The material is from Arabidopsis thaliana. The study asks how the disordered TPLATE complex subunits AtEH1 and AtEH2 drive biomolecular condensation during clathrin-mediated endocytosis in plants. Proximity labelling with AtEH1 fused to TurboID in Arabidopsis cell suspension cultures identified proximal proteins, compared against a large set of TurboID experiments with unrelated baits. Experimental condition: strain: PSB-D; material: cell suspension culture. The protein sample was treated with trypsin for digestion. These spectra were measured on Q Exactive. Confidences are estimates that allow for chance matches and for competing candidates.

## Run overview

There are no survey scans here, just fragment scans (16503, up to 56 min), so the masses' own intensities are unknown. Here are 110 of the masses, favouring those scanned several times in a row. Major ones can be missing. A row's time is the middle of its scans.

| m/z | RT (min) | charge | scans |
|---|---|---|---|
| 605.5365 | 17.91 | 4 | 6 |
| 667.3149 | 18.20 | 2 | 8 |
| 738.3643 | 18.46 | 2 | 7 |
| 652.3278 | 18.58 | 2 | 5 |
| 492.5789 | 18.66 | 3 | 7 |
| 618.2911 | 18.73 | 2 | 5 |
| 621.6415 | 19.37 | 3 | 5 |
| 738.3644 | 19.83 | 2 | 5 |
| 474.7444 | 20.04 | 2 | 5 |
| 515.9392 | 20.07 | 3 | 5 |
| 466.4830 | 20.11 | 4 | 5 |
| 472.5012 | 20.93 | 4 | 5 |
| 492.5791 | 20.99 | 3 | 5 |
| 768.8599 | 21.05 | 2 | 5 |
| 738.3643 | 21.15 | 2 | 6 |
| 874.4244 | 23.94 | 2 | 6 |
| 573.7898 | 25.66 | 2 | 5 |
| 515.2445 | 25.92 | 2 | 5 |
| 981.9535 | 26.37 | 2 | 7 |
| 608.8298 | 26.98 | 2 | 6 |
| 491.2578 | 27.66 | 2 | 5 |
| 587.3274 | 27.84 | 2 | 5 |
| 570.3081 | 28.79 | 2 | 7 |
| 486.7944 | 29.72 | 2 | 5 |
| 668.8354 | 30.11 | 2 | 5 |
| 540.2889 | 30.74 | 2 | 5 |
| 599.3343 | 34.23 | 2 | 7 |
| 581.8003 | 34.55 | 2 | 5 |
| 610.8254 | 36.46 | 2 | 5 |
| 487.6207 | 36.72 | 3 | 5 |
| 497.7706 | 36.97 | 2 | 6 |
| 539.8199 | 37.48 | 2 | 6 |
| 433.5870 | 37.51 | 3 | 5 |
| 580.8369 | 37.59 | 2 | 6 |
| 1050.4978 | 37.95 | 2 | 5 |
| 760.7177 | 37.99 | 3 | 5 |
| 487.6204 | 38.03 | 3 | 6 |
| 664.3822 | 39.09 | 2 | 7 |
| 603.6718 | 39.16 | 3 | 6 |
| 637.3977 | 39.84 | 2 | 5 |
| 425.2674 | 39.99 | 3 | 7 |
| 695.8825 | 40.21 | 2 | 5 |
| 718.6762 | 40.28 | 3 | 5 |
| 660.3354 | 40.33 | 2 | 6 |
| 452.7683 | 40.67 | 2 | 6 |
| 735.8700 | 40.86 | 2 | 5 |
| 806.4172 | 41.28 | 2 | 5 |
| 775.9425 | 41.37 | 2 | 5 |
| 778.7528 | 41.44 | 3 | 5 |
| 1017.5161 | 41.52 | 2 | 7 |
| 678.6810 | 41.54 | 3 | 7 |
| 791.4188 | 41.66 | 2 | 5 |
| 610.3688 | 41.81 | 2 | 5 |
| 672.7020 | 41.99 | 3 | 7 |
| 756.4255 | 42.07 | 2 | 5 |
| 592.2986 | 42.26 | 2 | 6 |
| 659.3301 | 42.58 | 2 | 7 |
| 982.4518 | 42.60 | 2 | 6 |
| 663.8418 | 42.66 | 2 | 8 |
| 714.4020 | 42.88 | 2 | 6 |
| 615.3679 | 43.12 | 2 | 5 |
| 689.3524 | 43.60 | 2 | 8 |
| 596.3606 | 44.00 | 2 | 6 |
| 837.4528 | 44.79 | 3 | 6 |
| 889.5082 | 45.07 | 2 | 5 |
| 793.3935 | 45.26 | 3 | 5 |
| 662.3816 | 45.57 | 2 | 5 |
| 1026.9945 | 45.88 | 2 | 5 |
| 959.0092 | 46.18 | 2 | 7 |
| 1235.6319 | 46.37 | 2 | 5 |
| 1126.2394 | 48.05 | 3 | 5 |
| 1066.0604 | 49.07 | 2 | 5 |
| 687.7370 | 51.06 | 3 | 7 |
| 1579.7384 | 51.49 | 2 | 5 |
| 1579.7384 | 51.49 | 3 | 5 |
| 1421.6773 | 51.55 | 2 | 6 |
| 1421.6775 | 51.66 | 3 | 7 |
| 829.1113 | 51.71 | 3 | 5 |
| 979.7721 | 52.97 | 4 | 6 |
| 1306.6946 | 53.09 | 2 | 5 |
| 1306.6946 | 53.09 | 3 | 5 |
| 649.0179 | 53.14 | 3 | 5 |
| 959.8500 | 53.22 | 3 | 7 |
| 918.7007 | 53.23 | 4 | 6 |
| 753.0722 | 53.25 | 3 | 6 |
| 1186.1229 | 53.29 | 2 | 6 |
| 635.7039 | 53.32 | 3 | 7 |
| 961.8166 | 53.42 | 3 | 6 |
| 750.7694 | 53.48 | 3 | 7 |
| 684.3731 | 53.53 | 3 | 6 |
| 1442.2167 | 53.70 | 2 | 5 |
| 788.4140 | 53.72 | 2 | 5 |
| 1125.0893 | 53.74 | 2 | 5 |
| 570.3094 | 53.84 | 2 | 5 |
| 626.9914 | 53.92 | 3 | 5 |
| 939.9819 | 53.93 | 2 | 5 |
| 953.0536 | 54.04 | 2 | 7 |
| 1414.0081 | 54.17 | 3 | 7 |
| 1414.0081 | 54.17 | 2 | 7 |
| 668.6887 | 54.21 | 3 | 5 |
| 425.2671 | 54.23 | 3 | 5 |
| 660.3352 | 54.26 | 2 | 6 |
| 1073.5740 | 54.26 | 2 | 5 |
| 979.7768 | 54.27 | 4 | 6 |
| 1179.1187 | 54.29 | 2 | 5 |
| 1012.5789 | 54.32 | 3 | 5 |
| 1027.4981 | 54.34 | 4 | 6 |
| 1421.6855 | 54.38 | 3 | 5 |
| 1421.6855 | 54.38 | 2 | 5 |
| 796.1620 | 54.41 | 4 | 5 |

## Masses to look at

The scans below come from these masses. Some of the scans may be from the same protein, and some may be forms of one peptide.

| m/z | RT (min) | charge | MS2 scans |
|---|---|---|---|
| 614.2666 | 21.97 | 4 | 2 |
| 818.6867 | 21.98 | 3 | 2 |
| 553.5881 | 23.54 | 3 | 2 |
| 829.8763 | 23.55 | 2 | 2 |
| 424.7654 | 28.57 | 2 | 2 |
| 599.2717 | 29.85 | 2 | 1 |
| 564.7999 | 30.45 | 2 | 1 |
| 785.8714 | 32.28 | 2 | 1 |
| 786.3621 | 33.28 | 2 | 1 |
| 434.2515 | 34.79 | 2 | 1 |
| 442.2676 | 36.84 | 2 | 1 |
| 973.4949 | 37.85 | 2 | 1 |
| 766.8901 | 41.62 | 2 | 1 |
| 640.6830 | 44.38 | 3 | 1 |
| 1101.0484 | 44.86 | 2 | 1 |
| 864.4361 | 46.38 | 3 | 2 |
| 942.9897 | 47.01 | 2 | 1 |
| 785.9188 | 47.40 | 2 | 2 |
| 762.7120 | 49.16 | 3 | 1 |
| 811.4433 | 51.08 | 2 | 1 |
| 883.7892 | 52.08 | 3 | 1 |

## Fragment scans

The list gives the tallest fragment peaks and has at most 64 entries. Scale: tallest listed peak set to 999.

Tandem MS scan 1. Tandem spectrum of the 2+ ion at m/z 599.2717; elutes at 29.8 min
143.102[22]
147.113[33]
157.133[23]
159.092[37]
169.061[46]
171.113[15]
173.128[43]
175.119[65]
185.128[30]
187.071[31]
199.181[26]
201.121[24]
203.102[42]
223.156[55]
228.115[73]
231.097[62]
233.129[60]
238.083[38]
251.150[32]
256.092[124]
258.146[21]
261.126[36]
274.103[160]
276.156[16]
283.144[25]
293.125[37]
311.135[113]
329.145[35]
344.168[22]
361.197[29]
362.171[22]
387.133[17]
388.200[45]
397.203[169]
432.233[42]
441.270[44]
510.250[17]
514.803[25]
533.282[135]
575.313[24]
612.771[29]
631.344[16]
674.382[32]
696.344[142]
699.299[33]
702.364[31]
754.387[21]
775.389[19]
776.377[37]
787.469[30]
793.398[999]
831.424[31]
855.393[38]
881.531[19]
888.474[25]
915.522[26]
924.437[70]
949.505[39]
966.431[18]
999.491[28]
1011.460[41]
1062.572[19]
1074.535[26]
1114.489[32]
Assignments: y1 (175.119), y2 (361.197), y3 (432.233), y4 (533.282), y5 (696.344), y6 (793.398), y6 2+ (397.203), y7 (924.437), y8 (1011.460), b2 (187.071), b3 (274.103), y2-NH3 (344.168), y6-H2O (775.389), y6-NH3 (776.377), y6-H2O 2+ (388.200), b2-H2O (169.061), b3-H2O (256.092), b4-H2O (387.133), PYT internal (362.171), immonium W (159.092)
Sequences that fit: {"EGSMPYTAWR": "firm"}
Protein: hypothetical protein (AT9943_LOCUS14487, A0A7G2EV87)

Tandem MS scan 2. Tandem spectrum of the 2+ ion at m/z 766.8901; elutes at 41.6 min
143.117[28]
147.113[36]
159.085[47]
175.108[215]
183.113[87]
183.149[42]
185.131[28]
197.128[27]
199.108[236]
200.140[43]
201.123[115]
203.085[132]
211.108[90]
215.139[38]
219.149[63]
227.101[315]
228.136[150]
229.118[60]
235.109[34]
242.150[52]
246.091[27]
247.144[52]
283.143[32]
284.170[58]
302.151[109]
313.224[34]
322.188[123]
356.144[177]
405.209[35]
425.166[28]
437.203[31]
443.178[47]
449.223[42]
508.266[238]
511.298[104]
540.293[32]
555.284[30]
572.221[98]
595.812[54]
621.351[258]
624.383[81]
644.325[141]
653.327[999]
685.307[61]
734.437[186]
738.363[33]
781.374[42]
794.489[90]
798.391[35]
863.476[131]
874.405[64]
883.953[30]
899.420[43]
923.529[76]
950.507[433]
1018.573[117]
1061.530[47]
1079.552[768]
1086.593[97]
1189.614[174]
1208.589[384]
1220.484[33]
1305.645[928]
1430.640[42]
Assignments: y2 (322.188), y3 (508.266), y4 (621.351), y5 (734.437), y6 (863.476), y7 (950.507), y8 (1079.552), y9 (1208.589), y10 (1305.645), y10 2+ (653.327), b2 (228.136), y8-H2O (1061.530), y10-H2O 2+ (644.325), b2-NH3 (211.108), b4-NH3 (437.203), a2 (200.140), PE-CO internal (199.108), PE internal (227.101), PEE internal (356.144), PEES internal (443.178), PEESE internal (572.221), PEESEI internal (685.307)
Sequences that fit: {"LNPEESEILWFR": "firm"}
Protein: hypothetical protein (AT9943_LOCUS14487, A0A7G2EV87)
Looks chimeric with: MAVFVGESGDTDYEGLLGGLHK (3+, m/z 765.70): y1 (147.113), b2 (203.085), y2 (284.170), b3 (302.151), b4 (449.223), y5 (511.298), y6 (624.383), y8 (794.489), y9 (923.529), y10 (1086.593)

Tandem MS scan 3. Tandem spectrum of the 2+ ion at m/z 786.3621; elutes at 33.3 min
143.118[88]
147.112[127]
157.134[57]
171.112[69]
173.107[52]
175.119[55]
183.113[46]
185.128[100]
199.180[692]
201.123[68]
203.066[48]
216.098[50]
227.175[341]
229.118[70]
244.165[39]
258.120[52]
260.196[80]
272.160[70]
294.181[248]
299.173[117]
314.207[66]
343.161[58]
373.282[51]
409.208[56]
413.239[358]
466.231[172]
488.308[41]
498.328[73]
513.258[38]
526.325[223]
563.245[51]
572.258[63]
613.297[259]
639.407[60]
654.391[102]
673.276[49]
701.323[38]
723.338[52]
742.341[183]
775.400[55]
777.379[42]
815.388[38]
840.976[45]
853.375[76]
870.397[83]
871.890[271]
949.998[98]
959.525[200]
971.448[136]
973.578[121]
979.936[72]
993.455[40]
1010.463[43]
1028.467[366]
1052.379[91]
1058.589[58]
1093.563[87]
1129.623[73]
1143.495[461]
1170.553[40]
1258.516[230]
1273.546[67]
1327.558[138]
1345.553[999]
Assignments: y1 (147.112), y2 (294.181), y3 (409.208), y4 (466.231), y5 (613.297), y6 (742.341), y7 (870.397), y8 (971.448), y9 (1028.467), y10 (1143.495), y11 (1258.516), y12 (1345.553), y12 2+ (673.276), b2 (227.175), b3 (314.207), y7-NH3 (853.375), y9-H2O (1010.463), y10-H2O 2+ (563.245), a2 (199.180), LS-H2O internal (183.113), LS internal (201.123), SD internal (203.066)
Sequences that fit: {"LLSDN[+0.9840]GTQEFGDFK": "firm"}
Protein: hypothetical protein (AT9943_LOCUS14487, A0A7G2EV87)

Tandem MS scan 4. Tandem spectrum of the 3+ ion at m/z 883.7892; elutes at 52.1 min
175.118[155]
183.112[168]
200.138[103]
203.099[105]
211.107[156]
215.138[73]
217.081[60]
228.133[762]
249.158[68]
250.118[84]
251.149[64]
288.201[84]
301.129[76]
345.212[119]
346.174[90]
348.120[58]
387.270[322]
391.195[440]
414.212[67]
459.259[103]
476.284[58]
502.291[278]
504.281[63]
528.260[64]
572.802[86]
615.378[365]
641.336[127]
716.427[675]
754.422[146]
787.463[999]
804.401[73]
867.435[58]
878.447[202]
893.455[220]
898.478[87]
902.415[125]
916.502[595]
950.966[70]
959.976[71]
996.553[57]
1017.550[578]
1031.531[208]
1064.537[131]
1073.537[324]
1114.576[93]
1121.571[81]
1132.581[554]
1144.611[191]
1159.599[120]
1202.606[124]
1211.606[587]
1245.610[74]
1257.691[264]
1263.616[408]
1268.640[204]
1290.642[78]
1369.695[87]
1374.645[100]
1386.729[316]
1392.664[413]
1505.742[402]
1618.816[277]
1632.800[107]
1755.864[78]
Assignments: y1 (175.118), y2 (288.201), y3 (387.270), y4 (502.291), y5 (615.378), y6 (716.427), y7 (787.463), y8 (916.502), y9 (1017.550), y10 (1132.581), y11 (1263.616), y12 (1392.664), y13 (1505.742), y14 (1618.816), y15 (1755.864), y15 2+ (878.447), y16 2+ (959.976), y18 2+ (1073.537), y20 2+ (1211.606), y21 2+ (1268.640), b2 (228.133), b3 (391.195), b4 (504.281), b8 (1031.531), b9 (1144.611), b9 2+ (572.802), b10 (1257.691), b11 (1386.729), b13 (1632.800), b14 2+ (867.435), y10-H2O (1114.576), y11-H2O (1245.610), y12-H2O (1374.645), y16-H2O 2+ (950.966), y18-H2O 2+ (1064.537), y19-NH3 2+ (1121.571), y20-H2O 2+ (1202.606), b2-NH3 (211.107), b11-NH3 (1369.695), a2 (200.138), a4 (476.284), TL internal (215.138), DT internal (217.081), HL internal (251.149), YH internal (301.129), MDT internal (348.120), LYH internal (414.212)
Sequences that fit: {"LNYLNLYHLLEMDTEATLDVLR": "firm"}
Protein: hypothetical protein (AT9943_LOCUS14487, A0A7G2EV87)

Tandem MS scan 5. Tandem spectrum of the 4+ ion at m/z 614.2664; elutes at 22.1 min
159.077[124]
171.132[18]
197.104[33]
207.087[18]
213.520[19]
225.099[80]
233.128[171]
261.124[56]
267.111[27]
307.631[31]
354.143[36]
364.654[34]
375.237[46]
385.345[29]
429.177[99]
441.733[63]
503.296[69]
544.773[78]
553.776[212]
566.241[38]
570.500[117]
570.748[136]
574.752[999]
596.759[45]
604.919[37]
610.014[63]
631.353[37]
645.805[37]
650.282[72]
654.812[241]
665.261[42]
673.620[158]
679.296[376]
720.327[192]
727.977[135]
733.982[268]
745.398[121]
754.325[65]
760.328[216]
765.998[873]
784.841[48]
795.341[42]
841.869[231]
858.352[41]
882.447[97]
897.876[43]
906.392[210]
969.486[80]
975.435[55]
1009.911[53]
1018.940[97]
Assignments: y3 (375.237), y4 (503.296), y5 (631.353), y6 (745.398), y7 (882.447), y7 2+ (441.733), y8 (969.486), y9 2+ (553.776), y11 2+ (654.812), y12 2+ (720.327), y13 2+ (784.841), y14 2+ (841.869), y15 2+ (906.392), y16 3+ (650.282), y17 3+ (679.296), y19 3+ (765.998), y19 4+ (574.752), b2 (159.077), y9-H2O 2+ (544.773), y11-H2O 2+ (645.805), y15-NH3 2+ (897.876), y17-NH3 2+ (1009.911), b7-H2O (754.325), prec-NH3 4+ (610.014), SH-CO internal (197.104), SH-H2O internal (207.087), SH internal (225.099), PY-CO internal (233.128), PY internal (261.124), HE internal (267.111), SHE internal (354.143)
Sequences that fit: {"ASPYSHENEMSDHSHNQQISR": "tentative", "ASPYSHENEMSDHSHNQQLSR": "tentative"}
Protein: hypothetical protein (AT9943_LOCUS14487, A0A7G2EV87)

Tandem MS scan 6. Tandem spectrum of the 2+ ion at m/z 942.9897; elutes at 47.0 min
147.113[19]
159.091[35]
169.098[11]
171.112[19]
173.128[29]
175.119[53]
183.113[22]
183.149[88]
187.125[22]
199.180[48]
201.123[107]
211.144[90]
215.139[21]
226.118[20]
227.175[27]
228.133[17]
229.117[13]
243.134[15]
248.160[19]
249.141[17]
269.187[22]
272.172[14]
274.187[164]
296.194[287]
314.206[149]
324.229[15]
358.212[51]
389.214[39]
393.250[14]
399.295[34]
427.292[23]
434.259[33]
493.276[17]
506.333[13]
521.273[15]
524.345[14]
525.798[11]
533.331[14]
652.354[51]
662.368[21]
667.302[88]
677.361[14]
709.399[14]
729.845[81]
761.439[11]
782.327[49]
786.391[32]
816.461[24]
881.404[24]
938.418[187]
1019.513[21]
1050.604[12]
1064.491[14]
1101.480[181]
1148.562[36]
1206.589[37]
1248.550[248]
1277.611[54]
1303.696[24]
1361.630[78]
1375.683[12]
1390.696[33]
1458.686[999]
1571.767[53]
Assignments: y1 (175.119), y2 (274.187), y3 (389.214), y5 (667.302), y6 (782.327), y7 (881.404), y8 (938.418), y9 (1101.480), y10 (1248.550), y11 (1361.630), y12 (1458.686), y12 2+ (729.845), y13 (1571.767), y13 2+ (786.391), b2 (201.123), b3 (314.206), b4 (427.292), b5 (524.345), b2-H2O (183.113), b3-H2O (296.194), b5-H2O (506.333), a2 (173.128), a4 (399.295), LP-CO internal (183.149), IL-CO internal (199.180), LP internal (211.144), IL internal (227.175), ILP internal (324.229), PIF internal (358.212), PIFY internal (521.273), PIFYGV internal (677.361)
Sequences that fit: {"ISILPIFYGVDYDDVR": "firm"}
Protein: Disease resistance protein (TIR-NBS class) (At4g09420, Q9M0Q0)

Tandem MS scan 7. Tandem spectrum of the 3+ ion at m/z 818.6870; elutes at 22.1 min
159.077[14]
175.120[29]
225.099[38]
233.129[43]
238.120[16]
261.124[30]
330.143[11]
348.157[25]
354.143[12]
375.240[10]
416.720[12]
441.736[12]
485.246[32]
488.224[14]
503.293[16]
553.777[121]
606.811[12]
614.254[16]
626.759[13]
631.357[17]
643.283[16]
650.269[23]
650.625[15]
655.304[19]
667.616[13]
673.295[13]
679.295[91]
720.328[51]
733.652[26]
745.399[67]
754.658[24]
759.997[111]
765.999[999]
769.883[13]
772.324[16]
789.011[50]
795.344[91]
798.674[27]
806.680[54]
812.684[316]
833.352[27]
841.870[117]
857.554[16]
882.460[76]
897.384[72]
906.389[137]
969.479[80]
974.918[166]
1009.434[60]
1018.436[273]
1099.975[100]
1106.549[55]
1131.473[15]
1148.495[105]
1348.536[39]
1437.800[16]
Assignments: y1 (175.120), y3 (375.240), y4 (503.293), y5 (631.357), y6 (745.399), y7 (882.460), y7 2+ (441.736), y8 (969.479), y8 2+ (485.246), y9 (1106.549), y9 2+ (553.777), y12 2+ (720.328), y14 2+ (841.870), y15 2+ (906.389), y16 2+ (974.918), y17 2+ (1018.436), y18 2+ (1099.975), y18 3+ (733.652), y19 2+ (1148.495), y19 3+ (765.999), b2 (159.077), b6 (643.283), b7 (772.324), b12 (1348.536), y14-NH3 2+ (833.352), y15-H2O 2+ (897.384), y17-H2O 2+ (1009.434), b3-H2O (238.120), b20-H2O 2+ (1131.473), prec-H2O 3+ (812.684), SH internal (225.099), PY-CO internal (233.129), PY internal (261.124), SPY-H2O internal (330.143), SPY internal (348.157), SHE internal (354.143), PYSHE internal (614.254)
Sequences that fit: {"ASPYSHENEMSDHSHNQQISR": "tentative", "ASPYSHENEMSDHSHNQQLSR": "tentative"}
Protein: hypothetical protein (AT9943_LOCUS14487, A0A7G2EV87)

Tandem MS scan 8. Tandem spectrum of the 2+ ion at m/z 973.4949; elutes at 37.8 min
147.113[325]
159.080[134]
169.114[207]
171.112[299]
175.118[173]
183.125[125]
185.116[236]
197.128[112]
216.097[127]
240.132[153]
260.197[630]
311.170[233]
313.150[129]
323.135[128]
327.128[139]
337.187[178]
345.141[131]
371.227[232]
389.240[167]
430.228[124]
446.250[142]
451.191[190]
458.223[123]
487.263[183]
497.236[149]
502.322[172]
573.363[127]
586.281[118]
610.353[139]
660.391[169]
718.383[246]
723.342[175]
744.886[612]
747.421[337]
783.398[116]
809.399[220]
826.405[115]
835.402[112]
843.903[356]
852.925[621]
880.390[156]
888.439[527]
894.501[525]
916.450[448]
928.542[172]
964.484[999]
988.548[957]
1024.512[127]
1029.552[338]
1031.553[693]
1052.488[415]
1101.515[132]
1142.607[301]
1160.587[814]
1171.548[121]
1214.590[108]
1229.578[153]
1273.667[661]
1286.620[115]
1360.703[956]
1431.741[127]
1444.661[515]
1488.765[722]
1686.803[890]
Assignments: y1 (147.113), y2 (260.197), y3 (389.240), y4 (502.322), y5 (573.363), y6 (660.391), y7 (747.421), y8 (894.501), y9 (1031.553), y10 (1160.587), y11 (1273.667), y12 (1360.703), y13 (1431.741), y14 (1488.765), y14 2+ (744.886), y15 2+ (809.399), y16 2+ (852.925), y17 2+ (888.439), b2 (171.112), b5 (458.223), b7 (586.281), b11 (1052.488), b13 (1286.620), b15 (1444.661), b17 (1686.803), b17 2+ (843.903), y3-H2O (371.227), b4-H2O (311.170), b6-H2O (497.236), a5 (430.228), prec-H2O 2+ (964.484), GAS internal (216.097), GASE internal (345.141)
Sequences that fit: {"LGASEGASLEHFSSALELK": "firm"}
Protein: hypothetical protein (AT9943_LOCUS14487, A0A7G2EV87)

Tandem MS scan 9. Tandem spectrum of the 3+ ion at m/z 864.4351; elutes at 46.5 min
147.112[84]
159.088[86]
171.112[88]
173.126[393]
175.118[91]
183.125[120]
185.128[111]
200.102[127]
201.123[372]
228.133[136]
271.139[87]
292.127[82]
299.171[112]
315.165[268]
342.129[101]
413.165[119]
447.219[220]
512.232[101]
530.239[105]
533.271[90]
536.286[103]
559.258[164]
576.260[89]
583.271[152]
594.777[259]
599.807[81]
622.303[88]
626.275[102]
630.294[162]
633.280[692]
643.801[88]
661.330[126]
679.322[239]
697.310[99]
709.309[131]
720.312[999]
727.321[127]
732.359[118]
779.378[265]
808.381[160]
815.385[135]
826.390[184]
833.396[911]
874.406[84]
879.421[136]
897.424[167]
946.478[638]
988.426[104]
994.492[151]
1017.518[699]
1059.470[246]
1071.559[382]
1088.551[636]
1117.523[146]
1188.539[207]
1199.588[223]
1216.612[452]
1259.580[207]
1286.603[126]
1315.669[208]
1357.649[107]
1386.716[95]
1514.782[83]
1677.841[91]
Assignments: no ion series assigned
Sequences that fit: no reliable match

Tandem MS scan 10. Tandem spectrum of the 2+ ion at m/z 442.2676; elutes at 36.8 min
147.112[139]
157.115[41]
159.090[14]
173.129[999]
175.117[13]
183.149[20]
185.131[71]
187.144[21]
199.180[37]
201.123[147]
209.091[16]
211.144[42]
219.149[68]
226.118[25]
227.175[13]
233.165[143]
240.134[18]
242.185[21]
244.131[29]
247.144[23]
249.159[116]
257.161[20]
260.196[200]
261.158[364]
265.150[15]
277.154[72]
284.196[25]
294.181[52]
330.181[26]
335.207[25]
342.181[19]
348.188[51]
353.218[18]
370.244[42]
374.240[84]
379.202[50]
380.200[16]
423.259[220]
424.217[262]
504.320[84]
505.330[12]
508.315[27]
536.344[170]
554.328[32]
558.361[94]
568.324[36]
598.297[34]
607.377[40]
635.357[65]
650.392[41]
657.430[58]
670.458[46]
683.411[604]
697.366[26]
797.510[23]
Assignments: y1 (147.112), y2 (260.196), y3 (423.259), y4 (536.344), y5 (683.411), b2 (201.123), b3 (348.188), y2-H2O (242.185), b3-H2O (330.181), a2 (173.129), LF-CO internal (233.165), LY-CO internal (249.159), LF internal (261.158), LY internal (277.154)
Sequences that fit: {"SLFLYLK": "firm"}
Protein: hypothetical protein (AT9943_LOCUS14487, A0A7G2EV87)
Looks chimeric with: QKIPSIVALINK (3+, m/z 441.95): b2 (257.161), b3 (370.244), y3 (374.240), b5 (554.328), y5 (558.361), y6 (657.430)

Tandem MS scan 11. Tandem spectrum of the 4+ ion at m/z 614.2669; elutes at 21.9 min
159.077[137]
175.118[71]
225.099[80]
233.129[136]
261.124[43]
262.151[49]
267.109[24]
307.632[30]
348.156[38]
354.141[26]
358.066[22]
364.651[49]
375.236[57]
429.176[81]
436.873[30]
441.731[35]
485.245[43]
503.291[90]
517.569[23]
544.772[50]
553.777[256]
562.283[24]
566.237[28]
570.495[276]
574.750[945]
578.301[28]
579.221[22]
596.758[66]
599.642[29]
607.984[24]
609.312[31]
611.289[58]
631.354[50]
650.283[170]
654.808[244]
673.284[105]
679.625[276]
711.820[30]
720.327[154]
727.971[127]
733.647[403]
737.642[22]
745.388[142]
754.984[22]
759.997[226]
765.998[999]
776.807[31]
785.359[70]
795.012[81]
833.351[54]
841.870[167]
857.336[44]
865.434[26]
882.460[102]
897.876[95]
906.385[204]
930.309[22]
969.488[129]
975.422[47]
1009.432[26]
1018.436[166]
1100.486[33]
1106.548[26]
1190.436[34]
Assignments: y1 (175.118), y2 (262.151), y3 (375.236), y4 (503.291), y5 (631.354), y7 (882.460), y7 2+ (441.731), y8 (969.488), y8 2+ (485.245), y9 (1106.548), y9 2+ (553.777), y10 2+ (611.289), y11 2+ (654.808), y11 3+ (436.873), y12 2+ (720.327), y14 2+ (841.870), y15 2+ (906.385), y16 3+ (650.283), y17 2+ (1018.436), y18 3+ (733.647), y19 3+ (765.998), y19 4+ (574.750), y20 3+ (795.012), b2 (159.077), y7-NH3 (865.434), y9-H2O 2+ (544.772), y12-NH3 2+ (711.820), y14-NH3 2+ (833.351), y15-NH3 2+ (897.876), y17-H2O 2+ (1009.432), SH internal (225.099), PY-CO internal (233.129), PY internal (261.124), HE internal (267.109), SPY internal (348.156), SHE internal (354.141)
Sequences that fit: {"ASPYSHENEMSDHSHNQQISR": "tentative", "ASPYSHENEMSDHSHNQQLSR": "tentative"}
Protein: hypothetical protein (AT9943_LOCUS14487, A0A7G2EV87)

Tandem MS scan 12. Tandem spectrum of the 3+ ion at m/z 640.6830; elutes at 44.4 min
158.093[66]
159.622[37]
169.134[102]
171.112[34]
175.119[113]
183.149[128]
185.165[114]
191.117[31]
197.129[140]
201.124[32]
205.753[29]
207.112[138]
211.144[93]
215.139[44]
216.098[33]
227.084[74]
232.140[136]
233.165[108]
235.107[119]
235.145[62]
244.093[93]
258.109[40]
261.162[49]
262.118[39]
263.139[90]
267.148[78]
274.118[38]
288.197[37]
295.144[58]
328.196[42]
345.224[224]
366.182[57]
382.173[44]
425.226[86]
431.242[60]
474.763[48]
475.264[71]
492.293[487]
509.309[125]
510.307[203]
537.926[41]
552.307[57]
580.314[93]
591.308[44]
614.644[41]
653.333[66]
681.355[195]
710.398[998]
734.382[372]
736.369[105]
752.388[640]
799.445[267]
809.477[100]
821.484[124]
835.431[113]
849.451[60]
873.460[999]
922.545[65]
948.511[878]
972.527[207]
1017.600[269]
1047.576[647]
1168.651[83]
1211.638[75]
Assignments: y1 (175.119), y2 (232.140), y3 (345.224), y4 (492.293), y6 (710.398), y7 (873.460), y8 (972.527), y10 (1168.651), b5 (580.314), b6 (681.355), b7 (752.388), b8 (849.451), b8 2+ (425.226), b9 (948.511), b9 2+ (474.763), b10 (1047.576), y1-NH3 (158.093), y3-NH3 (328.196), y4-NH3 (475.264), b7-H2O (734.382), a2 (185.165), PV-CO internal (169.134), LG internal (171.112), PV internal (197.129), YA-CO internal (207.112), IT internal (215.139), FL-CO internal (233.165), YA internal (235.107), VY-CO internal (235.145), FL internal (261.162), VY internal (263.139), FF-CO internal (267.148), FF internal (295.144), AFF internal (366.182), YAF internal (382.173)
Sequences that fit: {"VITEHTAPVVYAFFLGR": "firm"}
Protein: hypothetical protein (AT9943_LOCUS14487, A0A7G2EV87)

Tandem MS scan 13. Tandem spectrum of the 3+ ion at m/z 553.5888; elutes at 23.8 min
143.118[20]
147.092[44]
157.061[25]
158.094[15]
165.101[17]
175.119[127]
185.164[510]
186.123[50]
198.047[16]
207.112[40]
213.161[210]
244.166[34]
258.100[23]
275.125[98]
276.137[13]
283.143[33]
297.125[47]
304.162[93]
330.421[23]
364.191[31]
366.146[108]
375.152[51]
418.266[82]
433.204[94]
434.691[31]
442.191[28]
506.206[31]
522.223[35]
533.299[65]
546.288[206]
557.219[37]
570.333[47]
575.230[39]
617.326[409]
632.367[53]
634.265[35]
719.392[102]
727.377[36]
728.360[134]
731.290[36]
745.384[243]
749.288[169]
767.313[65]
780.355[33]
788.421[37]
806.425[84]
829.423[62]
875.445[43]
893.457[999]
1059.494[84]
Assignments: y1 (175.119), y2 (304.162), y3 (433.204), y4 (546.288), y5 (617.326), y6 (745.384), b2 (275.125), b5 (506.206), b6 2+ (297.125), b8 (767.313), y1-NH3 (158.094), y6-H2O (727.377), y6-NH3 (728.360), y6-H2O 2+ (364.191), b6-H2O (575.230), b8-H2O 2+ (375.152)
Sequences that fit: {"HHSGSSSSFQALEER": "firm"}
Protein: En/Spm transposon protein-like (Q9LH00)
Looks chimeric with: LVSSSVDGTIK (2+, m/z 553.31): b2 (213.161), y4 (418.266), y7 (719.392), y8 (806.425), y9 (893.457)

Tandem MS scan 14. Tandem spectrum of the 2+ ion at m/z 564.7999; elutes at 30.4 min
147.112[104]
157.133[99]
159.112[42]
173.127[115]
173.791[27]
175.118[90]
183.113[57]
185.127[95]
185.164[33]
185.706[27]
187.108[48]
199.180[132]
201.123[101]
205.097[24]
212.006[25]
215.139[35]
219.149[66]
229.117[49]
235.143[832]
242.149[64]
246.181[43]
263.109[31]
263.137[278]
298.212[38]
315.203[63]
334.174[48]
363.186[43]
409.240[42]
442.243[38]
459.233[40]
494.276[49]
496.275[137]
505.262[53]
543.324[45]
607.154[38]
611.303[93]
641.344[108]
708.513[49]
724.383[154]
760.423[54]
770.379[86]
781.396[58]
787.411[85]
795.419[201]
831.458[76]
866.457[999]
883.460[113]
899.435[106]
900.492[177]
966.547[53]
Assignments: y1 (147.112), y2 (246.181), y3 (409.240), y4 (496.275), y5 (611.303), y6 (724.383), y7 (795.419), y8 (866.457), b2 (263.137), b3 (334.174), a2 (235.143), AL-CO internal (157.133), AL internal (185.127), LD-CO internal (201.123), LD internal (229.117), VAA internal (242.149)
Sequences that fit: {"YVAALDSYVK": "firm"}
Protein: hypothetical protein (AT9943_LOCUS14487, A0A7G2EV87)

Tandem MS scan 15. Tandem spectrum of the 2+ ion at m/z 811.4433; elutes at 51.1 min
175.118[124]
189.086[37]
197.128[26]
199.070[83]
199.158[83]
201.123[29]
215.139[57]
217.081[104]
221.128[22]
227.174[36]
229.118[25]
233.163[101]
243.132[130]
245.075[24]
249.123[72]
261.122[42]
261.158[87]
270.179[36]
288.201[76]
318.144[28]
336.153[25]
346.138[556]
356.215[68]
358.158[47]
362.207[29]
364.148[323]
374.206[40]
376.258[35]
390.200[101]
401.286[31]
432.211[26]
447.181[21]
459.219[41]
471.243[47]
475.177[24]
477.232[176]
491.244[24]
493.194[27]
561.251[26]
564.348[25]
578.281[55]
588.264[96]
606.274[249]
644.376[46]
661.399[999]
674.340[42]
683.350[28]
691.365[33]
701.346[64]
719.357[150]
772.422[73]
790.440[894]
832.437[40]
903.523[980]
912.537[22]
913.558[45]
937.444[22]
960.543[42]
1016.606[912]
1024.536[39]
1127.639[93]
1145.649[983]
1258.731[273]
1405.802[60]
Assignments: y1 (175.118), y2 (288.201), y3 (401.286), y4 (564.348), y5 (661.399), y6 (790.440), y7 (903.523), y8 (1016.606), y9 (1145.649), y10 (1258.731), y11 (1405.802), b2 (217.081), b3 (364.148), b4 (477.232), b5 (606.274), b6 (719.357), b7 (832.437), y5-NH3 (644.376), y9-H2O (1127.639), b2-H2O (199.070), b3-H2O (346.138), b4-H2O (459.219), b5-H2O (588.264), b6-H2O (701.346), a2 (189.086), a3 (336.153), a5 (578.281), a6 (691.365), LE-CO internal (215.139), TF-CO internal (221.128), LL internal (227.174), FL-CO internal (233.163), LE internal (243.132), TF internal (249.123), PY internal (261.122), FL internal (261.158), LEL internal (356.215), TFL internal (362.207), PYI internal (374.206), FLE internal (390.200), TFLE internal (491.244)
Sequences that fit: {"DTFLELLEPYILR": "firm"}
Protein: hypothetical protein (AT9943_LOCUS14487, A0A7G2EV87)

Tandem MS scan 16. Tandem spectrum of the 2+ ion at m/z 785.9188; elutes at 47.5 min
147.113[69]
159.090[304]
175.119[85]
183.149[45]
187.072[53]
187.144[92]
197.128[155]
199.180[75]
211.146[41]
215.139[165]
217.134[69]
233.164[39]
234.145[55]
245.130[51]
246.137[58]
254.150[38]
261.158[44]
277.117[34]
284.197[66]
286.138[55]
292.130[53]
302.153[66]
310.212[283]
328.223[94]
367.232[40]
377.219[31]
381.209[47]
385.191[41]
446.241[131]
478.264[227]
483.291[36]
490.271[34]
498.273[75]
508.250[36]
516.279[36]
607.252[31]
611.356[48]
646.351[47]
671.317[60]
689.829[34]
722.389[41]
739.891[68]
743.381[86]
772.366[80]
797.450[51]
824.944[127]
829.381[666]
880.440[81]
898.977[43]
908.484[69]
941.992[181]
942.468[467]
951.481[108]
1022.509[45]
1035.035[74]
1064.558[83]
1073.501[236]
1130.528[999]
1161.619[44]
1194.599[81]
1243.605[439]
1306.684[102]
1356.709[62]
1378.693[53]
Assignments: y1 (175.119), y4 (508.250), y5 (671.317), y6 (772.366), y7 (829.381), y8 (942.468), y9 (1073.501), y10 (1130.528), y11 (1243.605), y12 (1356.709), b2 (215.139), b3 (328.223), b2-H2O (197.128), b3-H2O (310.212), b6-H2O (611.356), b13-H2O (1378.693), a2 (187.144), ML internal (245.130), FE internal (277.117), ILG internal (284.197), LGM internal (302.153)
Sequences that fit: {"LTILGMLGTYGFER": "firm"}
Protein: hypothetical protein (AT9943_LOCUS14487, A0A7G2EV87)

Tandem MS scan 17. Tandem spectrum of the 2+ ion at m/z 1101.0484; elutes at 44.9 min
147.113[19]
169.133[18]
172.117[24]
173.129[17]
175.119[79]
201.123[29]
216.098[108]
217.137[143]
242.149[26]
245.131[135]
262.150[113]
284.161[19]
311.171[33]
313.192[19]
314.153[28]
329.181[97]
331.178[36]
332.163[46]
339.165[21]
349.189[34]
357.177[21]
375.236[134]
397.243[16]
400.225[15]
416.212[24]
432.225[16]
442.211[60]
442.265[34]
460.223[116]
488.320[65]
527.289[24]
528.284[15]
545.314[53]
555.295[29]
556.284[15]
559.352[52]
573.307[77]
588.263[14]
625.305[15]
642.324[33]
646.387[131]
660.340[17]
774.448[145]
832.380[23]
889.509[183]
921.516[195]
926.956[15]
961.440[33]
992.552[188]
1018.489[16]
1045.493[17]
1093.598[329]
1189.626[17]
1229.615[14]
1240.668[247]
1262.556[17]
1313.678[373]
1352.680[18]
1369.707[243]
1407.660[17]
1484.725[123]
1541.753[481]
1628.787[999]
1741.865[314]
Assignments: y1 (175.119), y2 (262.150), y3 (375.236), y4 (488.320), y5 (559.352), y6 (646.387), y7 (774.448), y8 (921.516), y9 (992.552), y10 (1093.598), y11 (1240.668), y12 (1369.707), y13 (1484.725), y14 (1541.753), y15 (1628.787), y16 (1741.865), b2 (245.131), b3 (332.163), b4 (460.223), b5 (573.307), b6 (660.340), b8 (832.380), b9 (961.440), y12-NH3 (1352.680), y17-NH3 2+ (926.956), b3-H2O (314.153), b4-H2O (442.211), b5-H2O (555.295), b5-NH3 (556.284), b6-H2O (642.324), b12-H2O (1262.556), a2 (217.137), a4 (432.225), a5 (545.314), LS-CO internal (173.129), LS internal (201.123), SQ internal (216.098), QL internal (242.149), LSQ-H2O internal (311.171), LSQ internal (329.181), SQLS internal (416.212), LSQL internal (442.265)
Sequences that fit: {"MLSQLSGDEFTAFQSAIISR": "firm"}
Protein: hypothetical protein (AT9943_LOCUS14487, A0A7G2EV87)

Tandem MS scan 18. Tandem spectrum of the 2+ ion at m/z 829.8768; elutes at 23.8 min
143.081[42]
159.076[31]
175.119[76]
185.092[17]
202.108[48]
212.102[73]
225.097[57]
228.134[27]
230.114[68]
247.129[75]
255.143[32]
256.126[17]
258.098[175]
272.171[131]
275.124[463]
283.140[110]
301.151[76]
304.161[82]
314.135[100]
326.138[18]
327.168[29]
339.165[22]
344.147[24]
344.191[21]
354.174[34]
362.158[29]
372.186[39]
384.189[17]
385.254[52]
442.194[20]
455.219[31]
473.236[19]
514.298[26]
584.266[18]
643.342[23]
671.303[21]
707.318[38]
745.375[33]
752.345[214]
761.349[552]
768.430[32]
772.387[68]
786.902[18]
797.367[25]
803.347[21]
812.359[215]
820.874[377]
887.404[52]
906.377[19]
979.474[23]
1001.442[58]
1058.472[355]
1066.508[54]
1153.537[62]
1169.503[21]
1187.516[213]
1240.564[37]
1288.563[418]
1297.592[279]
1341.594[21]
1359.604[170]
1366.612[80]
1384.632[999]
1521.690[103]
Same neutral mass as scan 13, at another charge and at about the same time. Shared peaks include scan 13's b2, y1, y2 and y6.
Assignments: y1 (175.119), y2 (304.161), y6 (745.375), y8 (979.474), y9 (1066.508), y10 (1153.537), y11 (1240.564), y12 (1297.592), y13 (1384.632), y14 (1521.690), y14 2+ (761.349), b2 (275.124), b3 (362.158), y13-H2O (1366.612), y14-H2O 2+ (752.345), b3-H2O (344.147), a2 (247.129), prec-H2O 2+ (820.874), HS internal (225.097)
Sequences that fit: {"HHSGSSSSFQALEER": "firm"}
Protein: En/Spm transposon protein-like (Q9LH00)

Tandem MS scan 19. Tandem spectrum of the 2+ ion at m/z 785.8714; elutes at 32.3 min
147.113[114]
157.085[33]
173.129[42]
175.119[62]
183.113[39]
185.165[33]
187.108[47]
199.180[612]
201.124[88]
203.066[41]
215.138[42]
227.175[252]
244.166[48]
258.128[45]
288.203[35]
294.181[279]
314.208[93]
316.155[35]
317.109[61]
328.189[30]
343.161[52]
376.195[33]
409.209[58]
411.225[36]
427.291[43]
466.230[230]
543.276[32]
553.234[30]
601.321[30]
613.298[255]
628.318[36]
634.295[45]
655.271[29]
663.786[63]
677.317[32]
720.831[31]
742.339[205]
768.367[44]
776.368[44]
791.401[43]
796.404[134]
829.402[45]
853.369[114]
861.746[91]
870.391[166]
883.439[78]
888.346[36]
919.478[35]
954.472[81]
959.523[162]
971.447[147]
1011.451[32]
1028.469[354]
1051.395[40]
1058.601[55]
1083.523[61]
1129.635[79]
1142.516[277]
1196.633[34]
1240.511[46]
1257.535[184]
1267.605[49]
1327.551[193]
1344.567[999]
Against scan 3, the neutral mass is about 0.98 Da lighter. The peaks in common include scan 3's y2, y3, y4, y5, y6, y7, y8 and y9. Moved by the same mass: that scan's y10 to 1142.516, y11 to 1257.535, y12 to 1344.567.
Assignments: y1 (147.113), y2 (294.181), y3 (409.209), y4 (466.230), y5 (613.298), y6 (742.339), y7 (870.391), y8 (971.447), y9 (1028.469), y10 (1142.516), y11 (1257.535), y12 (1344.567), b2 (227.175), b3 (314.208), b5 (543.276), b8 (829.402), y7-NH3 (853.369), y9-NH3 (1011.451), y11-NH3 (1240.511), y12-NH3 (1327.551), y12-H2O 2+ (663.786), b4-H2O (411.225), a2 (199.180), LS-CO internal (173.129), LS-H2O internal (183.113), LS internal (201.124), SD internal (203.066), SDN internal (317.109)
Sequences that fit: {"LLSDNGTQEFGDFK": "firm"}
Protein: hypothetical protein (AT9943_LOCUS14487, A0A7G2EV87)

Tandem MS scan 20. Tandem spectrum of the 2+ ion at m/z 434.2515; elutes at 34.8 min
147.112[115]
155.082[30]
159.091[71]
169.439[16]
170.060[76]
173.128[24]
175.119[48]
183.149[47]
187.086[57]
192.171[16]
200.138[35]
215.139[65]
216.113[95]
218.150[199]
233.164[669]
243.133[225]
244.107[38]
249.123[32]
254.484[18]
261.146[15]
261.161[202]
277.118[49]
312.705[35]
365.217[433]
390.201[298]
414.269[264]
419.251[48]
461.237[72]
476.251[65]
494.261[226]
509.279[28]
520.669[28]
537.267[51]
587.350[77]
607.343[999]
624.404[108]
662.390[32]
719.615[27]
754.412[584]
Assignments: y1 (147.112), y2 (218.150), y3 (365.217), y4 (494.261), y5 (607.343), y6 (754.412), b2 (261.161), y2-H2O (200.138), y4-H2O (476.251), a2 (233.164), LE-CO internal (215.139), LE internal (243.133), EF-CO internal (249.123), EF internal (277.118), FLE internal (390.201), LEFA internal (461.237), FLEF internal (537.267)
Sequences that fit: {"LFLEFAK": "firm"}
Protein: En/Spm transposon protein-like (Q9LH00)

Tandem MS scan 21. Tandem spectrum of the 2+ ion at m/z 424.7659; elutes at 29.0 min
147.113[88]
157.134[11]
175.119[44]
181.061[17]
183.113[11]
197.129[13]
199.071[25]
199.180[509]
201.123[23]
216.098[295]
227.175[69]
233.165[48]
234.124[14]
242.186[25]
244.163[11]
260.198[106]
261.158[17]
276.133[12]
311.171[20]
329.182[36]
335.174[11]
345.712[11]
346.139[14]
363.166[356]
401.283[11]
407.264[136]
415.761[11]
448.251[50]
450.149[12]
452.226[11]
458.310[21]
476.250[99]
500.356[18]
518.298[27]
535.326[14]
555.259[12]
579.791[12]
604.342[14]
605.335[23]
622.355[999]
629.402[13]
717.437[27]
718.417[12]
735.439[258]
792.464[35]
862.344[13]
Assignments: y1 (147.113), y2 (260.198), y3 (407.264), y4 (535.326), y5 (622.355), y6 (735.439), b2 (227.175), y2-H2O (242.186), y4-NH3 (518.298), y5-H2O (604.342), y5-NH3 (605.335), y6-NH3 (718.417), a2 (199.180), prec-H2O 2+ (415.761), IS-H2O internal (183.113), IS internal (201.123), SQ internal (216.098), FI-CO internal (233.165), FI internal (261.158), QF internal (276.133), ISQ-H2O internal (311.171), ISQ internal (329.182), SQF internal (363.166), ISQF internal (476.250)
Sequences that fit: {"LISQFIK": "firm"}
Protein: hypothetical protein (AT9943_LOCUS14487, A0A7G2EV87)

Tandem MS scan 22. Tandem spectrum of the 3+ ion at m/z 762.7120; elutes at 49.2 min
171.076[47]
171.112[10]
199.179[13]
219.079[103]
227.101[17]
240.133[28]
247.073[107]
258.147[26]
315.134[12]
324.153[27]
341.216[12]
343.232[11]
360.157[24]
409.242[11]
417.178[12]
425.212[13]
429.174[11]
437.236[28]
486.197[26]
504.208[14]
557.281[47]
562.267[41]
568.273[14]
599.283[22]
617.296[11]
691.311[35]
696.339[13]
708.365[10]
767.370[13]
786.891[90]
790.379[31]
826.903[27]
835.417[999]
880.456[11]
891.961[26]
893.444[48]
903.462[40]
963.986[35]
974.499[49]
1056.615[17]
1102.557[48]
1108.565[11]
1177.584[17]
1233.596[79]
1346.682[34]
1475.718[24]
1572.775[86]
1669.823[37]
Assignments: y3 (425.212), y4 (562.267), y5 (691.311), y6 (790.379), y7 (903.462), y8 (974.499), y9 (1102.557), y10 (1233.596), y11 (1346.682), y12 (1475.718), y13 (1572.775), y13 2+ (786.891), y14 (1669.823), y14 2+ (835.417), y15 2+ (891.961), y17 2+ (963.986), b2 (247.073), b3 (360.157), b4 (417.178), b5 (504.208), b6 (617.296), y14-NH3 2+ (826.903), b5-H2O (486.197), b6-H2O (599.283), b7-H2O (696.339), a2 (219.079), LG internal (171.112), PE internal (227.101), PPE internal (324.153), LPPE internal (437.236), PPEIM internal (568.273)
Sequences that fit: {"DMLGSLPPEIMQALVEHYSR": "firm"}
Protein: hypothetical protein (AT9943_LOCUS14487, A0A7G2EV87)

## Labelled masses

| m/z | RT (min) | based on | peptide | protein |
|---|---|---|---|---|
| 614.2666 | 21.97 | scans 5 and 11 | ASPYSHENEMSDHSHNQQISR (I or L uncertain) | hypothetical protein (A0A7G2EV87) |
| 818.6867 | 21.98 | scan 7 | ASPYSHENEMSDHSHNQQISR (I or L uncertain) | hypothetical protein (A0A7G2EV87) |
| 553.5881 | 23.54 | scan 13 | HHSGSSSSFQALEER | En/Spm transposon protein-like (Q9LH00) |
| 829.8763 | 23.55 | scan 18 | HHSGSSSSFQALEER | En/Spm transposon protein-like (Q9LH00) |
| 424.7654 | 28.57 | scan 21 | LISQFIK | hypothetical protein (A0A7G2EV87) |
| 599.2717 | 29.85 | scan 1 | EGSMPYTAWR | hypothetical protein (A0A7G2EV87) |
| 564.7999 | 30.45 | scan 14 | YVAALDSYVK | hypothetical protein (A0A7G2EV87) |
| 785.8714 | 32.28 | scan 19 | LLSDNGTQEFGDFK | hypothetical protein (A0A7G2EV87) |
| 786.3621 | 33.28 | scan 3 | LLSDN[+0.9840]GTQEFGDFK | hypothetical protein (A0A7G2EV87) |
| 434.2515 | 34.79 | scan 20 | LFLEFAK | En/Spm transposon protein-like (Q9LH00) |
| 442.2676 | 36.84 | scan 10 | SLFLYLK | hypothetical protein (A0A7G2EV87) |
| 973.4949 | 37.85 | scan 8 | LGASEGASLEHFSSALELK | hypothetical protein (A0A7G2EV87) |
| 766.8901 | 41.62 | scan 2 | LNPEESEILWFR | hypothetical protein (A0A7G2EV87) |
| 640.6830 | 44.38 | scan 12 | VITEHTAPVVYAFFLGR | hypothetical protein (A0A7G2EV87) |
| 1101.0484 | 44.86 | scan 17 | MLSQLSGDEFTAFQSAIISR | hypothetical protein (A0A7G2EV87) |
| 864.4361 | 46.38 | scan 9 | not assigned | - |
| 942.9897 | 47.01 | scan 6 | ISILPIFYGVDYDDVR | Disease resistance protein (TIR-NBS class) (Q9M0Q0) |
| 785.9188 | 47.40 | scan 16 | LTILGMLGTYGFER | hypothetical protein (A0A7G2EV87) |
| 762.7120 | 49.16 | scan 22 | DMLGSLPPEIMQALVEHYSR | hypothetical protein (A0A7G2EV87) |
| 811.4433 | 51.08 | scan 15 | DTFLELLEPYILR | hypothetical protein (A0A7G2EV87) |
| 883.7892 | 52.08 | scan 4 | LNYLNLYHLLEMDTEATLDVLR | hypothetical protein (A0A7G2EV87) |

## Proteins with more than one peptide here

- Scans 1, 2, 3, 4, 5, 7, 8, 10, 11, 12, 14, 15, 16, 17, 19, 21 and 22: 14 peptides of hypothetical protein (AT9943_LOCUS14487, A0A7G2EV87). These scans cover residues 608-624, 763-772, 1040-1072, 1199-1220, 1387-1396, 1411-1430, 1467-1473, 1620-1638, 1661-1672, 1733-1739, 1758-1785 and 1909-1929 of its 2004 residues.
- Scans 13, 18 and 20: 2 peptides of En/Spm transposon protein-like (Q9LH00). These scans cover residues 207-213 and 410-424 of its 504 residues.